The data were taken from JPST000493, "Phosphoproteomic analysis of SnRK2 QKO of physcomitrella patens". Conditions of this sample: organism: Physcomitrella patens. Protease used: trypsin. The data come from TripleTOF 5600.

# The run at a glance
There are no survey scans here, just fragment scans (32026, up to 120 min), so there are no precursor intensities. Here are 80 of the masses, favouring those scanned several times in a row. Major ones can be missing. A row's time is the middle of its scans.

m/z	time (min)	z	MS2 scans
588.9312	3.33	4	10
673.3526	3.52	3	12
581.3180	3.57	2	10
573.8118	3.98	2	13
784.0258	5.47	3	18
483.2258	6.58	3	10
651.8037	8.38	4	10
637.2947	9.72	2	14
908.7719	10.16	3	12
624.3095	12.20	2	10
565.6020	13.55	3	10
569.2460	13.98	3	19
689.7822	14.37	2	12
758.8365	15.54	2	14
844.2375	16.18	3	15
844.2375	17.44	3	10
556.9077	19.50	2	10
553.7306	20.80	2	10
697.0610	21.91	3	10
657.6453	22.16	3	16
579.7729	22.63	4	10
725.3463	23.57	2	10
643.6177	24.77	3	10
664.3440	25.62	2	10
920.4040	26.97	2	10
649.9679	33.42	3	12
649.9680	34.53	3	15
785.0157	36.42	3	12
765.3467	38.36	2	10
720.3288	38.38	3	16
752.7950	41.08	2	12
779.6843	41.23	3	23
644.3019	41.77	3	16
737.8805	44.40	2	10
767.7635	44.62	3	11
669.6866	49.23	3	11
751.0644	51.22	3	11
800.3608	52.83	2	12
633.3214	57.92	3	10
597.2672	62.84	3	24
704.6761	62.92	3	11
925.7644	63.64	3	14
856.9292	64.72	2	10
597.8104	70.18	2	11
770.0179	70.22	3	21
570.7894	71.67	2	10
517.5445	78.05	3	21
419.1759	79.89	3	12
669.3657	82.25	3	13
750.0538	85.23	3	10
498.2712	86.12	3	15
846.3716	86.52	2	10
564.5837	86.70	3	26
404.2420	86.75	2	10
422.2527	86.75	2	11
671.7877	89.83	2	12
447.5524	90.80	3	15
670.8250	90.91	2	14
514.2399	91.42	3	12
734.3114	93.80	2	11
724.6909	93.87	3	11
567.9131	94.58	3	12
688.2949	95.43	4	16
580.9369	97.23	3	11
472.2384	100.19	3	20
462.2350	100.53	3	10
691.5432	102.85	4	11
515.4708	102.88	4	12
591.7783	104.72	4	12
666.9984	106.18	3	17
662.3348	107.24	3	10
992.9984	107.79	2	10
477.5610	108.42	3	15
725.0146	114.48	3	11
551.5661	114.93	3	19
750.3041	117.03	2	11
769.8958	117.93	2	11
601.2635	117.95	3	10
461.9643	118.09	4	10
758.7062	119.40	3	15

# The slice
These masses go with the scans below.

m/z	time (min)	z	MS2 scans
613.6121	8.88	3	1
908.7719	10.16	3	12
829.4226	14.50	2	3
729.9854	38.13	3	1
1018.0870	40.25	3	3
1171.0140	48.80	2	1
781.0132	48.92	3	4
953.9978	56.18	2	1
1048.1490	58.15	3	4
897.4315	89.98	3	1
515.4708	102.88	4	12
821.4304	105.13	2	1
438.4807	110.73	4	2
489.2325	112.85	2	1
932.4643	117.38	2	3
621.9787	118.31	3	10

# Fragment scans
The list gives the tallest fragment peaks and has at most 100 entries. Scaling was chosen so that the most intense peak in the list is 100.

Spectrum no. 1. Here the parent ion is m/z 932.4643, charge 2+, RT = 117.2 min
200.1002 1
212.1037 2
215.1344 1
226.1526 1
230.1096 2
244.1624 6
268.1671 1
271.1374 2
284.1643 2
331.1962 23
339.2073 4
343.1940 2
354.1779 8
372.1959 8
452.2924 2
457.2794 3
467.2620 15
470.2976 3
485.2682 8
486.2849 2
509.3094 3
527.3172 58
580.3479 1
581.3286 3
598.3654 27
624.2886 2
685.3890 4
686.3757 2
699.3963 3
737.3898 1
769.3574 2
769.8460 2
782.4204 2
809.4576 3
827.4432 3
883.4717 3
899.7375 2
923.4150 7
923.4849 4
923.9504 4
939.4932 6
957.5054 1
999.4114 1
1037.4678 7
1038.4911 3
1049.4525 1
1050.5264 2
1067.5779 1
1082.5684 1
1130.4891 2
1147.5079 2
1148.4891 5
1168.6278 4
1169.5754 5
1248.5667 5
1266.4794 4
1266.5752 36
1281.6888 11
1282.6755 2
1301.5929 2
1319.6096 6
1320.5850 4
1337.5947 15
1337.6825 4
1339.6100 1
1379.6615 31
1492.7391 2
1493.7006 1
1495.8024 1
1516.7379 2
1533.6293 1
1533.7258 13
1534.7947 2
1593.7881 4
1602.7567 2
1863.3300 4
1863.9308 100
Candidate: AAQTIITQNS[Phospho]ASAPVSPK
Estimated probability: 98%
Peaks accounted for: 200.1002 [AQ internal], 226.1526 [y2-H2O], 244.1624 [y2], 268.1671 [APV internal], 271.1374 [b3], 331.1962 [y3], 343.1940 [QTI internal], 354.1779 [b4-H2O], 467.2620 [b5-H2O], 485.2682 [b5], 509.3094 [y5-H2O], 527.3172 [y5], 580.3479 [b6-H2O], 581.3286 [b6-NH3], 598.3654 [b6], 685.3890 [y7], 699.3963 [b7], 809.4576 [b8-H2O], 883.4717 [precursor-H3PO4++], 923.4150 [y9], 923.4849 [b9-H2O], 923.9504 [precursor-NH3++], 939.4932 [y10-H3PO4], 1037.4678 [y10], 1147.5079 [y11-H2O], 1148.4891 [y11-NH3], 1248.5667 [b12-H2O], 1266.5752 [b12], 1281.6888 [y13-H3PO4], 1319.6096 [b13-H2O], 1320.5850 [b13-NH3], 1337.5947 [b13], 1379.6615 [y13], 1492.7391 [y14], 1495.8024 [y15-H3PO4], 1533.7258 [b15], 1593.7881 [y15], 1602.7567 [b16-H2O]

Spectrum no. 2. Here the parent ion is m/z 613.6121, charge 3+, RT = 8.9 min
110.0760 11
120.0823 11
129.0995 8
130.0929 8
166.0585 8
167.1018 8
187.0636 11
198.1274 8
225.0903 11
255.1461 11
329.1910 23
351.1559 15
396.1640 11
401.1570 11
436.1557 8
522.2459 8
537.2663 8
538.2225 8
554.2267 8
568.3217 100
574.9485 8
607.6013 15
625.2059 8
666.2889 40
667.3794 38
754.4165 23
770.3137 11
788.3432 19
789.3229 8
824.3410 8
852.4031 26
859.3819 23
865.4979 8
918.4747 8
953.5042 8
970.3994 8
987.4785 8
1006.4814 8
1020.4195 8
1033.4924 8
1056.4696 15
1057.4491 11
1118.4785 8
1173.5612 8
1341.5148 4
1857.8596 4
Candidate: GANSSHSFAQSVGS[Phospho]IGPR
Estimated probability: 90%
Peaks accounted for: 120.0823 [imm. F], 255.1461 [y2-NH3], 329.1910 [y3], 554.2267 [b6], 568.3217 [y6-H3PO4], 607.6013 [precursor-H2O+++], 666.2889 [y6], 667.3794 [y7-H3PO4], 754.4165 [y8-H3PO4], 770.3137 [b8-H2O], 788.3432 [b8], 824.3410 [b17-NH3++], 852.4031 [y8], 859.3819 [b9], 953.5042 [y10-H3PO4], 970.3994 [b10-NH3], 1033.4924 [y10-H2O], 1056.4696 [b11-H2O], 1057.4491 [b11-NH3]

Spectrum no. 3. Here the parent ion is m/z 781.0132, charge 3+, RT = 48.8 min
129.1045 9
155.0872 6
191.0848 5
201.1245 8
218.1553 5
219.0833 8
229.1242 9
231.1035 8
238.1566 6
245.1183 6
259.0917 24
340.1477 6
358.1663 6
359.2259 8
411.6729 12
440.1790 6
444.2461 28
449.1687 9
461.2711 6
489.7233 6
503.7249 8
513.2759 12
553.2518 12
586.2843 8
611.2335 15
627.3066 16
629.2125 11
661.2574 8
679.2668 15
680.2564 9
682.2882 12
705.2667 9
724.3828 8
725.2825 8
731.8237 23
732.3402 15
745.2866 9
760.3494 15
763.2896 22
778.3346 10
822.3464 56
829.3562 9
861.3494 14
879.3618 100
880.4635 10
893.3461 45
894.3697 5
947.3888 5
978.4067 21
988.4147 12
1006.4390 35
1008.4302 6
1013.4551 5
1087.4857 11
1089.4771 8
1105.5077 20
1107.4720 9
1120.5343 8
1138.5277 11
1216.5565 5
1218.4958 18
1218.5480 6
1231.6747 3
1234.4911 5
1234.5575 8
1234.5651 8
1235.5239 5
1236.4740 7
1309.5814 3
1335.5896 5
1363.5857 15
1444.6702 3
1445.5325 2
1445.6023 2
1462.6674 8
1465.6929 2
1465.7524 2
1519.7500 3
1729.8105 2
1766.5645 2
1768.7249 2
Candidate: M[Oxidation]ATETEVDLVEEVGPNS[Phospho]PEAK
Estimated probability: 99%
Peaks accounted for: 191.0848 [a2], 201.1245 [y2-NH3], 219.0833 [b2], 259.0917 [EE internal], 411.6729 [y7++], 440.1790 [y8++], 444.2461 [y4], 449.1687 [b4], 489.7233 [y9++], 513.2759 [y5-H3PO4], 611.2335 [y5], 627.3066 [y6-H3PO4], 661.2574 [b6-H2O], 679.2668 [b6], 725.2825 [y6], 778.3346 [b7], 822.3464 [y7], 829.3562 [b8-CH4SO], 861.3494 [y8-H2O], 879.3618 [y8], 880.4635 [y9-H3PO4], 893.3461 [b8], 988.4147 [b9-H2O], 1006.4390 [b9], 1087.4857 [b10-H2O], 1089.4771 [y10-H2O], 1105.5077 [b10], 1107.4720 [y10], 1138.5277 [y11-H3PO4], 1216.5565 [b11-H2O], 1218.4958 [y11-H2O], 1234.5575 [b11], 1335.5896 [y12], 1363.5857 [b12], 1444.6702 [b13-H2O], 1462.6674 [b13], 1465.6929 [y14-H3PO4]

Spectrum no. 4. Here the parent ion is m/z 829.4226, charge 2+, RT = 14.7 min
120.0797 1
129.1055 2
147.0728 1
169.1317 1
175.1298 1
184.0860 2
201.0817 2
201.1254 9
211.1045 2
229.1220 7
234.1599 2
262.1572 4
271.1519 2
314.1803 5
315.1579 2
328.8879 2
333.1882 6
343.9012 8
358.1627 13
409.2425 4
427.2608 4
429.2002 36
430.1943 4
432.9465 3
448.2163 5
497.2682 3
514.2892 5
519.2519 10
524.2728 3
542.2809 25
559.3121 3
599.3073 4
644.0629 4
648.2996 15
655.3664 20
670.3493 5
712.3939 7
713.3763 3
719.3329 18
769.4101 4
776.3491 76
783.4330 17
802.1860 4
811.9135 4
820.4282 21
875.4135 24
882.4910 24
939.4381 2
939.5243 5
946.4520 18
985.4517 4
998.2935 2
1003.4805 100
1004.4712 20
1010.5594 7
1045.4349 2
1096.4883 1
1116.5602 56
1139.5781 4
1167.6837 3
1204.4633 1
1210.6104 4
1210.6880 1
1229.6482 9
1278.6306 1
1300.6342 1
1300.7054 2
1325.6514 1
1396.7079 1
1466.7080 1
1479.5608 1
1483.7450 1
Candidate: DIEAILGAVGAEADASR
Estimated probability: 99%
Peaks accounted for: 201.1254 [a2], 211.1045 [b2-H2O], 229.1220 [b2], 333.1882 [y3], 358.1627 [b3], 429.2002 [b4], 448.2163 [y4], 514.2892 [a5], 519.2519 [y5], 524.2728 [b5-H2O], 542.2809 [b5], 648.2996 [y6], 655.3664 [b6], 712.3939 [b7], 719.3329 [y7], 776.3491 [y8], 783.4330 [b8], 820.4282 [precursor-H2O++], 875.4135 [y9], 882.4910 [b9], 939.5243 [b10], 946.4520 [y10], 985.4517 [y11-H2O], 1003.4805 [y11], 1010.5594 [b11], 1116.5602 [y12], 1139.5781 [b12], 1210.6104 [b13], 1229.6482 [y13], 1300.7054 [y14], 1325.6514 [b14], 1396.7079 [b15], 1483.7450 [b16]

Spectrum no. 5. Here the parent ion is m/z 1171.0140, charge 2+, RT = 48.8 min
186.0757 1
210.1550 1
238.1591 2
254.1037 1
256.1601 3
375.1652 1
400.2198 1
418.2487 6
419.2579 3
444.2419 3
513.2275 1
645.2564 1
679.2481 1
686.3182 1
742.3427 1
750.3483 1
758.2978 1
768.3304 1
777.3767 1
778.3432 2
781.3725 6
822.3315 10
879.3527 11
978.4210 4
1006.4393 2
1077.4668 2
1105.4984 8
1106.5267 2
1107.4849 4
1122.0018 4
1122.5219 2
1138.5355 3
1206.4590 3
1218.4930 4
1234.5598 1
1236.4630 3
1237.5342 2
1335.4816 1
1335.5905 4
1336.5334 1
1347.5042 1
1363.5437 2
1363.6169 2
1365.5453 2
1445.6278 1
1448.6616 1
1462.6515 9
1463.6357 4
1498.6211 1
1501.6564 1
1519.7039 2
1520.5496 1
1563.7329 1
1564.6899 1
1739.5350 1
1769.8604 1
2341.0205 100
The same neutral mass as scan 3, in a different charge state and at about the same time. Shared peaks include that scan's b10, b11, b13, y4, y7, y8, y10 and y12.
Candidate: M[Oxidation]ATETEVDLVEEVGPNS[Phospho]PEAK
Estimated probability: 99%
Peaks accounted for: 444.2419 [y4], 679.2481 [b6], 778.3432 [b7], 781.3725 [y8-H3PO4], 822.3315 [y7], 879.3527 [y8], 978.4210 [y9], 1006.4393 [b9], 1105.4984 [b10], 1107.4849 [y10], 1122.0018 [precursor-H3PO4++], 1138.5355 [y11-H3PO4], 1218.4930 [y11-H2O], 1234.5598 [b11], 1335.5905 [y12], 1363.6169 [b12], 1448.6616 [y13], 1462.6515 [b13], 1501.6564 [b14-H2O], 1519.7039 [b14], 2341.0205 [precursor]

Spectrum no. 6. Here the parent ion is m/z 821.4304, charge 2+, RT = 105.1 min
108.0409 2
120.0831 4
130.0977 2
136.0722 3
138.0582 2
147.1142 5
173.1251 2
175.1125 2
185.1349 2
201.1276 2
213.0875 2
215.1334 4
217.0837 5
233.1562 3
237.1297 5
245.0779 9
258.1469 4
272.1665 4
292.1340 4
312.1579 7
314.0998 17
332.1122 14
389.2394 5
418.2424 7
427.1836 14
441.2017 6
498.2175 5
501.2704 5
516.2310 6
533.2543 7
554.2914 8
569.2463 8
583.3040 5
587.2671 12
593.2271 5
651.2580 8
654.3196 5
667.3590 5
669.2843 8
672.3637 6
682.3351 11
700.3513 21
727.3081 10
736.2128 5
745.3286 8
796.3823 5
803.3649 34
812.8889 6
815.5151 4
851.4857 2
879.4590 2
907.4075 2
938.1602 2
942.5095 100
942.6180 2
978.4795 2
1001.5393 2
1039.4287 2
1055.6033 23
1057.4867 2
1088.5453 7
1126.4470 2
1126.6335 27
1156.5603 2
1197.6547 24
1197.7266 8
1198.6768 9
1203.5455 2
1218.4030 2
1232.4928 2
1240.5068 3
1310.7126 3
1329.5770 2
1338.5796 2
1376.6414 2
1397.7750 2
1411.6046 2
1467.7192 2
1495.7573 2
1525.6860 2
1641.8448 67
Candidate: DESIAALPVDELIEK
Estimated probability: 99%
Peaks accounted for: 147.1142 [y1], 217.0837 [a2], 245.0779 [b2], 258.1469 [y2-H2O], 312.1579 [PVD internal], 314.0998 [b3-H2O], 332.1122 [b3], 389.2394 [y3], 427.1836 [b4-H2O], 441.2017 [PVDE internal], 498.2175 [b5-H2O], 516.2310 [b5], 569.2463 [b6-H2O], 587.2671 [b6], 682.3351 [b7-H2O], 700.3513 [b7], 942.5095 [y8], 1055.6033 [y9], 1126.6335 [y10], 1197.6547 [y11], 1397.7750 [y13], 1495.7573 [b14]

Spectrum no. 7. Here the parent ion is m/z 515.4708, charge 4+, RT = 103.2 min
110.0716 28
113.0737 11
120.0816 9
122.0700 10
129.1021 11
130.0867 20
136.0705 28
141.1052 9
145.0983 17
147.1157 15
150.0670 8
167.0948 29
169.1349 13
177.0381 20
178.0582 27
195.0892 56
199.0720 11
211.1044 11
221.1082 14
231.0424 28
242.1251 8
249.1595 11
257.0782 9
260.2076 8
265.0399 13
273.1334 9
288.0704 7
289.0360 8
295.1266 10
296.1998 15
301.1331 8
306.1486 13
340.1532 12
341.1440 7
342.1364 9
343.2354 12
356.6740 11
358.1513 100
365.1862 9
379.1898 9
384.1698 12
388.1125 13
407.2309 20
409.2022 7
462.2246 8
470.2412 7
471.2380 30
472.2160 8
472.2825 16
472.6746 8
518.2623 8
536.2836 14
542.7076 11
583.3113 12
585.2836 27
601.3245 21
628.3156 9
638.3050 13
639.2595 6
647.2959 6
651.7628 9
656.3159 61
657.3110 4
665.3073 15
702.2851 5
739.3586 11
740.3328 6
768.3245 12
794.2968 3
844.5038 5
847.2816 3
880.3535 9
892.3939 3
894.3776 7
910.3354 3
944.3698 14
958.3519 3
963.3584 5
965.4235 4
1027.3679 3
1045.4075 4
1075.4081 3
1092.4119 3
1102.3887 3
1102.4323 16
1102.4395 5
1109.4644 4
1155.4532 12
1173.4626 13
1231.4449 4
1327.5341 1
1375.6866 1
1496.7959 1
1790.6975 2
Candidate: GHYLNATAGTC[Glutathione]EEM[Oxidation]IK
Estimated probability: 35%
Other candidates: GHYLNATAGTC[Glutathione]EEM[Oxidation]LK - 35%; another sequence or form - 30%
Peaks accounted for under the best match: 110.0716 [imm. H], 129.1021 [y1-H2O], 130.0867 [y1-NH3], 147.1157 [y1], 167.0948 [a2], 195.0892 [b2], 301.1331 [HY internal], 343.2354 [y3-CH4SO], 358.1513 [b3], 379.1898 [b7++], 407.2309 [y3], 471.2380 [b4], 472.2825 [y4-CH4SO], 518.2623 [y4-H2O], 536.2836 [y4], 585.2836 [b5], 601.3245 [y5-CH4SO], 638.3050 [b6-H2O], 647.2959 [y5-H2O], 651.7628 [y9++], 656.3159 [b6], 665.3073 [y5], 702.2851 [y10++], 739.3586 [b7-H2O], 740.3328 [b7-NH3], 1231.4449 [y8]

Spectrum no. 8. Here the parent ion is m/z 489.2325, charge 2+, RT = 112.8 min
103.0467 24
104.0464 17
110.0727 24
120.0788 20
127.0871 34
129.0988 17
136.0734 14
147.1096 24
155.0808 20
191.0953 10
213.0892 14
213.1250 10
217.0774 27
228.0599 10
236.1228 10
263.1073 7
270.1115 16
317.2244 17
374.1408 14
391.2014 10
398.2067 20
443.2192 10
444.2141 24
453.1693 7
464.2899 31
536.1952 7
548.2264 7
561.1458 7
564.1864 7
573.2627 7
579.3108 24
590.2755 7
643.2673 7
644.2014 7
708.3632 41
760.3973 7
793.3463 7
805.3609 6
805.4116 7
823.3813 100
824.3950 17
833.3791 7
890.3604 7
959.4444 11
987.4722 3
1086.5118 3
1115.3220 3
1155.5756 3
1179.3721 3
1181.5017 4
Candidate: GPDEDFGIK
Estimated probability: 99%
Peaks accounted for: 120.0788 [imm. F], 127.0871 [a2], 155.0808 [b2], 213.0892 [PD internal], 270.1115 [b3], 317.2244 [y3], 464.2899 [y4], 579.3108 [y5], 708.3632 [y6], 805.3609 [y7-H2O], 823.3813 [y7]

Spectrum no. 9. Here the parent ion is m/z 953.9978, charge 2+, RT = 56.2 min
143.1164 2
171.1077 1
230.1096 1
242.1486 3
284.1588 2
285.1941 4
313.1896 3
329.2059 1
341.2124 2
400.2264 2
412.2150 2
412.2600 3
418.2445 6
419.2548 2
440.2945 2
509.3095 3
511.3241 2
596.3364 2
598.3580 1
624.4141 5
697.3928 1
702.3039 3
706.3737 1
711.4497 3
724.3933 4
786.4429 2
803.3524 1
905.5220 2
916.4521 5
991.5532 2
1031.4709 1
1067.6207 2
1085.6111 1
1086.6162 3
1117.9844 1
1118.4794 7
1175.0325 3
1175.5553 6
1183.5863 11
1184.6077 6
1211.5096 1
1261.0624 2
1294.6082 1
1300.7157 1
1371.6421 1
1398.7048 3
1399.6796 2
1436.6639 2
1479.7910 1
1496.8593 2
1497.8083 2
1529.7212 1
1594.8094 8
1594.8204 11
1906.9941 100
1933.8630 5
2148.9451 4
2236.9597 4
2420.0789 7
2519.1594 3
Candidate: AAGLPVSQPAVLTSSTS[Phospho]LK
Estimated probability: 35%
Other candidates: AAGLPVSQPAVLTS[Phospho]STSLK - 20%; AAGLPVSQPAVLTSS[Phospho]TSLK - 20%; AAGLPVSQPAVLTSST[Phospho]SLK - 15%
Peaks accounted for under the best match: 313.1896 [b4], 509.3095 [b6], 596.3364 [b7], 702.3039 [y6], 724.3933 [b8], 803.3524 [y7], 916.4521 [y8], 991.5532 [b11], 1085.6111 [y11-H3PO4], 1086.6162 [b12-H2O], 1183.5863 [y11], 1294.6082 [y12-NH3], 1300.7157 [y13-H3PO4], 1398.7048 [y13], 1496.8593 [y15-H3PO4], 1594.8094 [y15], 1906.9941 [precursor]

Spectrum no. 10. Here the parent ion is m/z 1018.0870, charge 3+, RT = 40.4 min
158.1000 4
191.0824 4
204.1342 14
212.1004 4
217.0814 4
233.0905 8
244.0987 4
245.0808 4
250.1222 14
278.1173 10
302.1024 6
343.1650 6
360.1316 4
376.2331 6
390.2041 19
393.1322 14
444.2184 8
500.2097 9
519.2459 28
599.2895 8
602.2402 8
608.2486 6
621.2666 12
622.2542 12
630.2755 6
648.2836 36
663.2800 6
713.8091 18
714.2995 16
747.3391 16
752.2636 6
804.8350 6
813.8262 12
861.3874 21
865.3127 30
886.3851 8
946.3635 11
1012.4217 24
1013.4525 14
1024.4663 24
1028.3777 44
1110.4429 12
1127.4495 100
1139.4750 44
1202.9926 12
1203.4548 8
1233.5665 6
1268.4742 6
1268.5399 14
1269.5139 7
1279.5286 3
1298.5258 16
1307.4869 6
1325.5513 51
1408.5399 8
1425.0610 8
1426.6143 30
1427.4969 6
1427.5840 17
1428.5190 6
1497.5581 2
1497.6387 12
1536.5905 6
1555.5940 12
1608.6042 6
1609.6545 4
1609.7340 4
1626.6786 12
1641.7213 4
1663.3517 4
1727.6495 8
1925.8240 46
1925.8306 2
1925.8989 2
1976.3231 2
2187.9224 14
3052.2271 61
Candidate: NYDLDDEYVGNEQATGEDYNVEEGEGK
Estimated probability: 99%
Peaks accounted for: 204.1342 [y2], 250.1222 [a2], 278.1173 [b2], 343.1650 [NVE internal], 390.2041 [y4], 519.2459 [y5], 630.2755 [y6-H2O], 648.2836 [y6], 663.2800 [y12++], 713.8091 [y13++], 747.3391 [y7], 804.8350 [y15-NH3++], 861.3874 [y8], 865.3127 [b7], 1012.4217 [precursor-NH3+++], 1024.4663 [y9], 1028.3777 [b8], 1110.4429 [b9-NH3], 1127.4495 [b9], 1139.4750 [y10], 1268.5399 [y11], 1298.5258 [b11], 1325.5513 [y12], 1426.6143 [y13], 1427.5840 [b12], 1497.6387 [y14], 1555.5940 [b13], 1609.6545 [b14-NH3], 1626.6786 [b14], 1925.8240 [y18], 2187.9224 [y20]

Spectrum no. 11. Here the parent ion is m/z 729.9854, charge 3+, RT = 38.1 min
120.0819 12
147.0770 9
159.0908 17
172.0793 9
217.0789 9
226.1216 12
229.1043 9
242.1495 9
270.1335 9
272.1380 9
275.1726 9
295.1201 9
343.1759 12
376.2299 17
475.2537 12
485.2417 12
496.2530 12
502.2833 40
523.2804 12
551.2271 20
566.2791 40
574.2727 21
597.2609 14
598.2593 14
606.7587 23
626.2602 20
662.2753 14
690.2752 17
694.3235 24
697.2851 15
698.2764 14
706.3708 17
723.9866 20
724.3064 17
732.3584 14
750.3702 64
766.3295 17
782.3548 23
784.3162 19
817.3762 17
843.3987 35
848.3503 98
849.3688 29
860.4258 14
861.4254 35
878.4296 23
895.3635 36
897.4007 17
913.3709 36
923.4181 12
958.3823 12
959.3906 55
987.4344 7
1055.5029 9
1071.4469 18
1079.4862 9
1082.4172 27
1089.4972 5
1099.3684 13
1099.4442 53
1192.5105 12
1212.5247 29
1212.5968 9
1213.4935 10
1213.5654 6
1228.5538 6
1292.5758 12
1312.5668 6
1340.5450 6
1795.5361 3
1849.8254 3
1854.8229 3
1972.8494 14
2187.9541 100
Candidate: TNSDAHASEWLQGTS[Phospho]FTQK
Estimated probability: 80%
Other candidates: TNSDAHASEWLQGTSFT[Phospho]QK - 15%; TNSDAHASEWLQGT[Phospho]SFTQK - 5%
Peaks accounted for under the best match: 120.0819 [imm. F], 159.0908 [imm. W], 242.1495 [LQ internal], 275.1726 [y2], 523.2804 [y4], 598.2593 [b11-NH3++], 606.7587 [b11++], 626.2602 [b6], 662.2753 [b12-NH3++], 690.2752 [y5], 697.2851 [b7], 723.9866 [precursor-H2O+++], 724.3064 [precursor-NH3+++], 750.3702 [y7-H3PO4], 784.3162 [b8], 848.3503 [y7], 878.4296 [y8-H3PO4], 895.3635 [b9-H2O], 913.3709 [b9], 959.3906 [y8-NH3], 1071.4469 [a10], 1082.4172 [b10-NH3], 1089.4972 [y9], 1099.4442 [b10], 1212.5247 [b11], 1972.8494 [y17]

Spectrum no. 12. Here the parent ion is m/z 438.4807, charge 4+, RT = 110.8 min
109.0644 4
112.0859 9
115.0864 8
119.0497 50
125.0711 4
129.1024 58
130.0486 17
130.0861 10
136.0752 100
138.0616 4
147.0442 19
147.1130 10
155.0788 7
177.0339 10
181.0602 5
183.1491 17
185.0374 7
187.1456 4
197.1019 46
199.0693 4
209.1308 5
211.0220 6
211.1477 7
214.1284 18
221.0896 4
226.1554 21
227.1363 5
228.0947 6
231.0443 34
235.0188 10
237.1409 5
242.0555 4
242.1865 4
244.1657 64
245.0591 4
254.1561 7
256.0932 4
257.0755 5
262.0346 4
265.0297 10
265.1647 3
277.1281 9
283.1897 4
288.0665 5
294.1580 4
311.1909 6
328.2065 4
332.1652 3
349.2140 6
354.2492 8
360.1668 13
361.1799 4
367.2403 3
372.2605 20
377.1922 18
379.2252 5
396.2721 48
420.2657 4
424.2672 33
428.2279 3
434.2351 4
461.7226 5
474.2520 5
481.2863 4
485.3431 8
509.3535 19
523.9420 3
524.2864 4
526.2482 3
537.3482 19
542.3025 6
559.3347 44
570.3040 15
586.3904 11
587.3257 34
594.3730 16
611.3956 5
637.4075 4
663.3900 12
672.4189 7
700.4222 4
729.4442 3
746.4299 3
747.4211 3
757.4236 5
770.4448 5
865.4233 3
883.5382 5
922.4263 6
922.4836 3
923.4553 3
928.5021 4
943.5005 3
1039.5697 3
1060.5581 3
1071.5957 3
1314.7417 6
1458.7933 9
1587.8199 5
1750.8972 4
Candidate: YGRPLLGC[Glutathione]TIKPK
Estimated probability: 90%
Peaks accounted for: 112.0859 [imm. R-NH3], 129.1024 [y1-H2O], 130.0861 [y1-NH3], 136.0752 [imm. Y], 147.1130 [y1], 221.0896 [b2], 226.1554 [y2-H2O], 227.1363 [y2-NH3], 244.1657 [y2], 332.1652 [y6+++], 354.2492 [y3-H2O], 360.1668 [b3-NH3], 372.2605 [y3], 377.1922 [b3], 379.2252 [b7++], 424.2672 [GRPL internal], 474.2520 [b4], 485.3431 [y4], 526.2482 [y7++], 559.3347 [a5], 570.3040 [b5-NH3], 586.3904 [y5], 587.3257 [b5], 672.4189 [a6], 700.4222 [b6], 729.4442 [a7], 757.4236 [b7], 1587.8199 [y12], 1750.8972 [precursor]

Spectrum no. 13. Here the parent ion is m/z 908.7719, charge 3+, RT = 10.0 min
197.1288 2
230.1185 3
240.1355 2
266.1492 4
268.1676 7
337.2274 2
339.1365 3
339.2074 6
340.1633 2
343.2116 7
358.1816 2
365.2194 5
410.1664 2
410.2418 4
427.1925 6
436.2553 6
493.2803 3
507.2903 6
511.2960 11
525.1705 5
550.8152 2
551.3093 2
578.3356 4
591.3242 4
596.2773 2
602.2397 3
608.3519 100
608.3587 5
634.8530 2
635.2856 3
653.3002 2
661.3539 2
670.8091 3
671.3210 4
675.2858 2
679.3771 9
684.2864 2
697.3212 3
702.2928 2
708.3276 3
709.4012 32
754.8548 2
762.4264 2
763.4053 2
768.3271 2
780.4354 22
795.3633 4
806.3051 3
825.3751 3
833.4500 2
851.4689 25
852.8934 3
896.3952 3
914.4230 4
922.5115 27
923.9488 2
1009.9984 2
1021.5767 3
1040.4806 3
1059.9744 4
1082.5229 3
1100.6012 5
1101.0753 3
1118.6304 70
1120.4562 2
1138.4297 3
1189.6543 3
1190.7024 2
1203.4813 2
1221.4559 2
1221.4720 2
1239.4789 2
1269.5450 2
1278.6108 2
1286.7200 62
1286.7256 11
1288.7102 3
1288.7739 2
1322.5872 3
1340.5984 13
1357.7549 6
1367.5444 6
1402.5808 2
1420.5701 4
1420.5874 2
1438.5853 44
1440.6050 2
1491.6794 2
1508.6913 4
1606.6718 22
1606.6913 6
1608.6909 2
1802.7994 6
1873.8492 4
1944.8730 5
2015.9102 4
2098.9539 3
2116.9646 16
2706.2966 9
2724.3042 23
Candidate: TGAGAS[Phospho]PPSSSGTTQAPAPVAAATPPAPAR
Estimated probability: 90%
Other candidates: T[Phospho]GAGASPPSSSGTTQAPAPVAAATPPAPAR - 5%
Peaks accounted for under the best match: 197.1288 [PV internal], 240.1355 [APA internal], 266.1492 [PAP internal], 268.1676 [APV internal], 340.1633 [b5-H2O], 343.2116 [y3], 365.2194 [PAPV internal], 410.2418 [PVAAA internal], 427.1925 [b6-H3PO4], 436.2553 [PAPVA internal], 507.2903 [PAPVAA internal], 511.2960 [y5], 525.1705 [b6], 550.8152 [y12-H2O++], 551.3093 [y12-NH3++], 591.3242 [y6-NH3], 608.3519 [y6], 634.8530 [y14-H2O++], 679.3771 [y15++], 708.3276 [b9-H3PO4], 709.4012 [y7], 762.4264 [y8-H2O], 763.4053 [y8-NH3], 780.4354 [y8], 795.3633 [b10-H3PO4], 806.3051 [b9], 833.4500 [y9-H2O], 851.4689 [y9], 922.5115 [y10], 1021.5767 [y11], 1040.4806 [b13-H3PO4], 1100.6012 [y12-H2O], 1118.6304 [y12], 1138.4297 [b13], 1189.6543 [y13], 1221.4720 [b14-H2O], 1239.4789 [b14], 1286.7200 [y14], 1340.5984 [b16-H3PO4], 1357.7549 [y15], 1367.5444 [b15], 1420.5701 [b16-H2O], 1438.5853 [b16], 1508.6913 [b18-H3PO4], 1606.6718 [b18], 1802.7994 [b20], 1873.8492 [b21], 1944.8730 [b22], 2015.9102 [b23], 2098.9539 [b24-H2O], 2116.9646 [b24], 2724.3042 [precursor]

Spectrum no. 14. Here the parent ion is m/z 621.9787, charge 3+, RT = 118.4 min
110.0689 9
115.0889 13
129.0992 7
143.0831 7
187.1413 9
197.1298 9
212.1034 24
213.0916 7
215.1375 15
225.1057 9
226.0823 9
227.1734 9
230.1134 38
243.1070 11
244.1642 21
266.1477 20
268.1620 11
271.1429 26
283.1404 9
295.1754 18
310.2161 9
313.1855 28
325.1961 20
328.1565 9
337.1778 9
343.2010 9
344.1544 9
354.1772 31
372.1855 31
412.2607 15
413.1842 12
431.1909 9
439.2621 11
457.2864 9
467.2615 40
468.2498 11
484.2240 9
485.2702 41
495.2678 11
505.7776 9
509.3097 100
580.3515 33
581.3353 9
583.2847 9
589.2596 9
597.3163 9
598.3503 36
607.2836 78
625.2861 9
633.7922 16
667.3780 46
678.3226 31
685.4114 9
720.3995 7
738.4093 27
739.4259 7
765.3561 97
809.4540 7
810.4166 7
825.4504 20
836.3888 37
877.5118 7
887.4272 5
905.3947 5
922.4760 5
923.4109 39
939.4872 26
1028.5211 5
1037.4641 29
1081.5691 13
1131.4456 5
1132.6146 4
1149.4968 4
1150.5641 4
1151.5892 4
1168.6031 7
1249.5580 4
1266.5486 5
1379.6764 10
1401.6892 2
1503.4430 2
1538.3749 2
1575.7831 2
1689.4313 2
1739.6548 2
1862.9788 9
The same neutral mass as scan 1, at another charge. A modification may sit on another residue here, which would move the fragments between the two sites. Shared peaks include scan 1's b3, b5, y2, y9, y10 and y13.
Candidate: AAQTIITQNSASAPVS[Phospho]PK
Estimated probability: 99%
Peaks accounted for: 143.0831 [b2], 197.1298 [PV internal], 212.1034 [QT-H2O internal], 215.1375 [TI internal], 227.1734 [II internal], 230.1134 [QT internal], 243.1070 [QN internal], 244.1642 [y2], 271.1429 [b3], 313.1855 [y3-H3PO4], 344.1544 [TQN internal], 354.1772 [b4-H2O], 372.1855 [b4], 412.2607 [y4-H3PO4], 431.1909 [TQNS internal], 467.2615 [b5-H2O], 468.2498 [b5-NH3], 485.2702 [b5], 509.3097 [y5-H3PO4], 580.3515 [b6-H2O], 581.3353 [b6-NH3], 598.3503 [b6], 607.2836 [y5], 625.2861 [y12-NH3++], 633.7922 [y12++], 667.3780 [y7-H3PO4], 678.3226 [y6], 738.4093 [y8-H3PO4], 765.3561 [y7], 809.4540 [b8-H2O], 825.4504 [y9-H3PO4], 836.3888 [y8], 923.4109 [y9], 939.4872 [y10-H3PO4], 1028.5211 [b10], 1037.4641 [y10], 1081.5691 [b11-H2O], 1168.6031 [b12-H2O], 1249.5580 [y12-NH3], 1266.5486 [y12], 1379.6764 [y13], 1575.7831 [y15-H2O]

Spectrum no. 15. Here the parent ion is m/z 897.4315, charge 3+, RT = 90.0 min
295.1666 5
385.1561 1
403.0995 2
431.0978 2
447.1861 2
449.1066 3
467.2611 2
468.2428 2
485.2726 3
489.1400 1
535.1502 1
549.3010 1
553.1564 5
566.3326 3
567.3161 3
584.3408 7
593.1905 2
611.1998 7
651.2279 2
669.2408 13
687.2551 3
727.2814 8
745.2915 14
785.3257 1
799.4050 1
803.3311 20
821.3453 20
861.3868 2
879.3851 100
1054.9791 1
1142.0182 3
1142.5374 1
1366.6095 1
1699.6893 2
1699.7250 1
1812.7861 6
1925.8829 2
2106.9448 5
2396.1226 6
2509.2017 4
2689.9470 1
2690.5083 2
Candidate: SVANLVPAYDPSM[Oxidation]ENGPHGTSAAILY
Estimated probability: 55%
Other candidates: another sequence or form - 45%
Peaks accounted for: 295.1666 [y2], 447.1861 [PAYD internal], 467.2611 [b5-H2O], 468.2428 [b5-NH3], 485.2726 [b5], 566.3326 [b6-H2O], 567.3161 [b6-NH3], 584.3408 [b6], 1142.0182 [b23++], 2106.9448 [y20], 2396.1226 [b24], 2509.2017 [b25]

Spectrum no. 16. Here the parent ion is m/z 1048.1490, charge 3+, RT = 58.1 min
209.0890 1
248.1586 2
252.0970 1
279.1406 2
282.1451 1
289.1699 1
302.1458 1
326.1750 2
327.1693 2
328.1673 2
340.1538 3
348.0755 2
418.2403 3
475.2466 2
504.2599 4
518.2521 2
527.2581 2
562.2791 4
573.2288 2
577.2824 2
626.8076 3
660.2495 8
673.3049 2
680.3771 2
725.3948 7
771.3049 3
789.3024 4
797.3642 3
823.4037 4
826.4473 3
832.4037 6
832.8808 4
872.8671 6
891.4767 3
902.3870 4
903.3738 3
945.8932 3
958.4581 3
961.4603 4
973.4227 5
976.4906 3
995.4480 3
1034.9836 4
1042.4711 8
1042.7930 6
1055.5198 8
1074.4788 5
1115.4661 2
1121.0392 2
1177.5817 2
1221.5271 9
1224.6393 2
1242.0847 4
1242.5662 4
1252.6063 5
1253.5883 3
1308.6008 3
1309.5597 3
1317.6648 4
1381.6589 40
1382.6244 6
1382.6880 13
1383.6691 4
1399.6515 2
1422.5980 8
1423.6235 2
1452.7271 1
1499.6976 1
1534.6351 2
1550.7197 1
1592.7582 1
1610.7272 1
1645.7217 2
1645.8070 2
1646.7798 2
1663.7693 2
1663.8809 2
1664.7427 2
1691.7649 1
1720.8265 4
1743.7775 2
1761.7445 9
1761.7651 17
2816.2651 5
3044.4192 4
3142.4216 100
Candidate: TPQPPKLEDM[Oxidation]VEPNQNSFTALESGTS[Phospho]TK
Estimated probability: 65%
Other candidates: TPQPPKLEDM[Oxidation]VEPNQNSFTALESGT[Phospho]STK - 30%
Peaks accounted for under the best match: 248.1586 [y2], 327.1693 [b3], 475.2466 [y5-H3PO4], 562.2791 [y6-H3PO4], 573.2288 [y5], 577.2824 [b10++], 626.8076 [b11++], 660.2495 [y6], 771.3049 [y7-H2O], 789.3024 [y7], 832.4037 [y16-H3PO4++], 872.8671 [y16-NH3++], 891.4767 [b8], 902.3870 [y8], 945.8932 [y17++], 961.4603 [b17++], 973.4227 [y9], 976.4906 [y10-H3PO4], 995.4480 [y18++], 1034.9836 [b18++], 1042.4711 [precursor-NH3+++], 1074.4788 [y10], 1121.0392 [b20++], 1177.5817 [b21++], 1221.5271 [y11], 1242.0847 [b22++], 1252.6063 [b11], 1317.6648 [b12-CH4SO], 1381.6589 [b12], 1399.6515 [y25-H2O++], 1422.5980 [y13], 1592.7582 [b14], 1663.7693 [y16-H3PO4], 1664.7427 [y15], 1720.8265 [b15], 1743.7775 [y16-H2O], 1761.7651 [y16], 2816.2651 [y25], 3142.4216 [precursor]

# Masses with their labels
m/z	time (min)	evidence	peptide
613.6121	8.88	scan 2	GANSSHSFAQSVGS[Phospho]IGPR
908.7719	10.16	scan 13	TGAGAS[Phospho]PPSSSGTTQAPAPVAAATPPAPAR (site uncertain)
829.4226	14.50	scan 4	DIEAILGAVGAEADASR
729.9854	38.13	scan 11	TNSDAHASEWLQGTS[Phospho]FTQK (site uncertain)
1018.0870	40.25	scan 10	NYDLDDEYVGNEQATGEDYNVEEGEGK
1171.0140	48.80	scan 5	M[Oxidation]ATETEVDLVEEVGPNS[Phospho]PEAK
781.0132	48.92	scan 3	M[Oxidation]ATETEVDLVEEVGPNS[Phospho]PEAK
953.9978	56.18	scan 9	AAGLPVSQPAVLTSSTS[Phospho]LK (site uncertain)
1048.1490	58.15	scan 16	TPQPPKLEDM[Oxidation]VEPNQNSFTALESGTS[Phospho]TK (site uncertain)
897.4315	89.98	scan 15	SVANLVPAYDPSM[Oxidation]ENGPHGTSAAILY (uncertain)
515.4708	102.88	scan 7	GHYLNATAGTC[Glutathione]EEM[Oxidation]IK (only a guess)
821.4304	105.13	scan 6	DESIAALPVDELIEK
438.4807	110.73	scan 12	YGRPLLGC[Glutathione]TIKPK
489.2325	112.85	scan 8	GPDEDFGIK
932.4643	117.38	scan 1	AAQTIITQNS[Phospho]ASAPVSPK
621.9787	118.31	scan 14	AAQTIITQNSASAPVS[Phospho]PK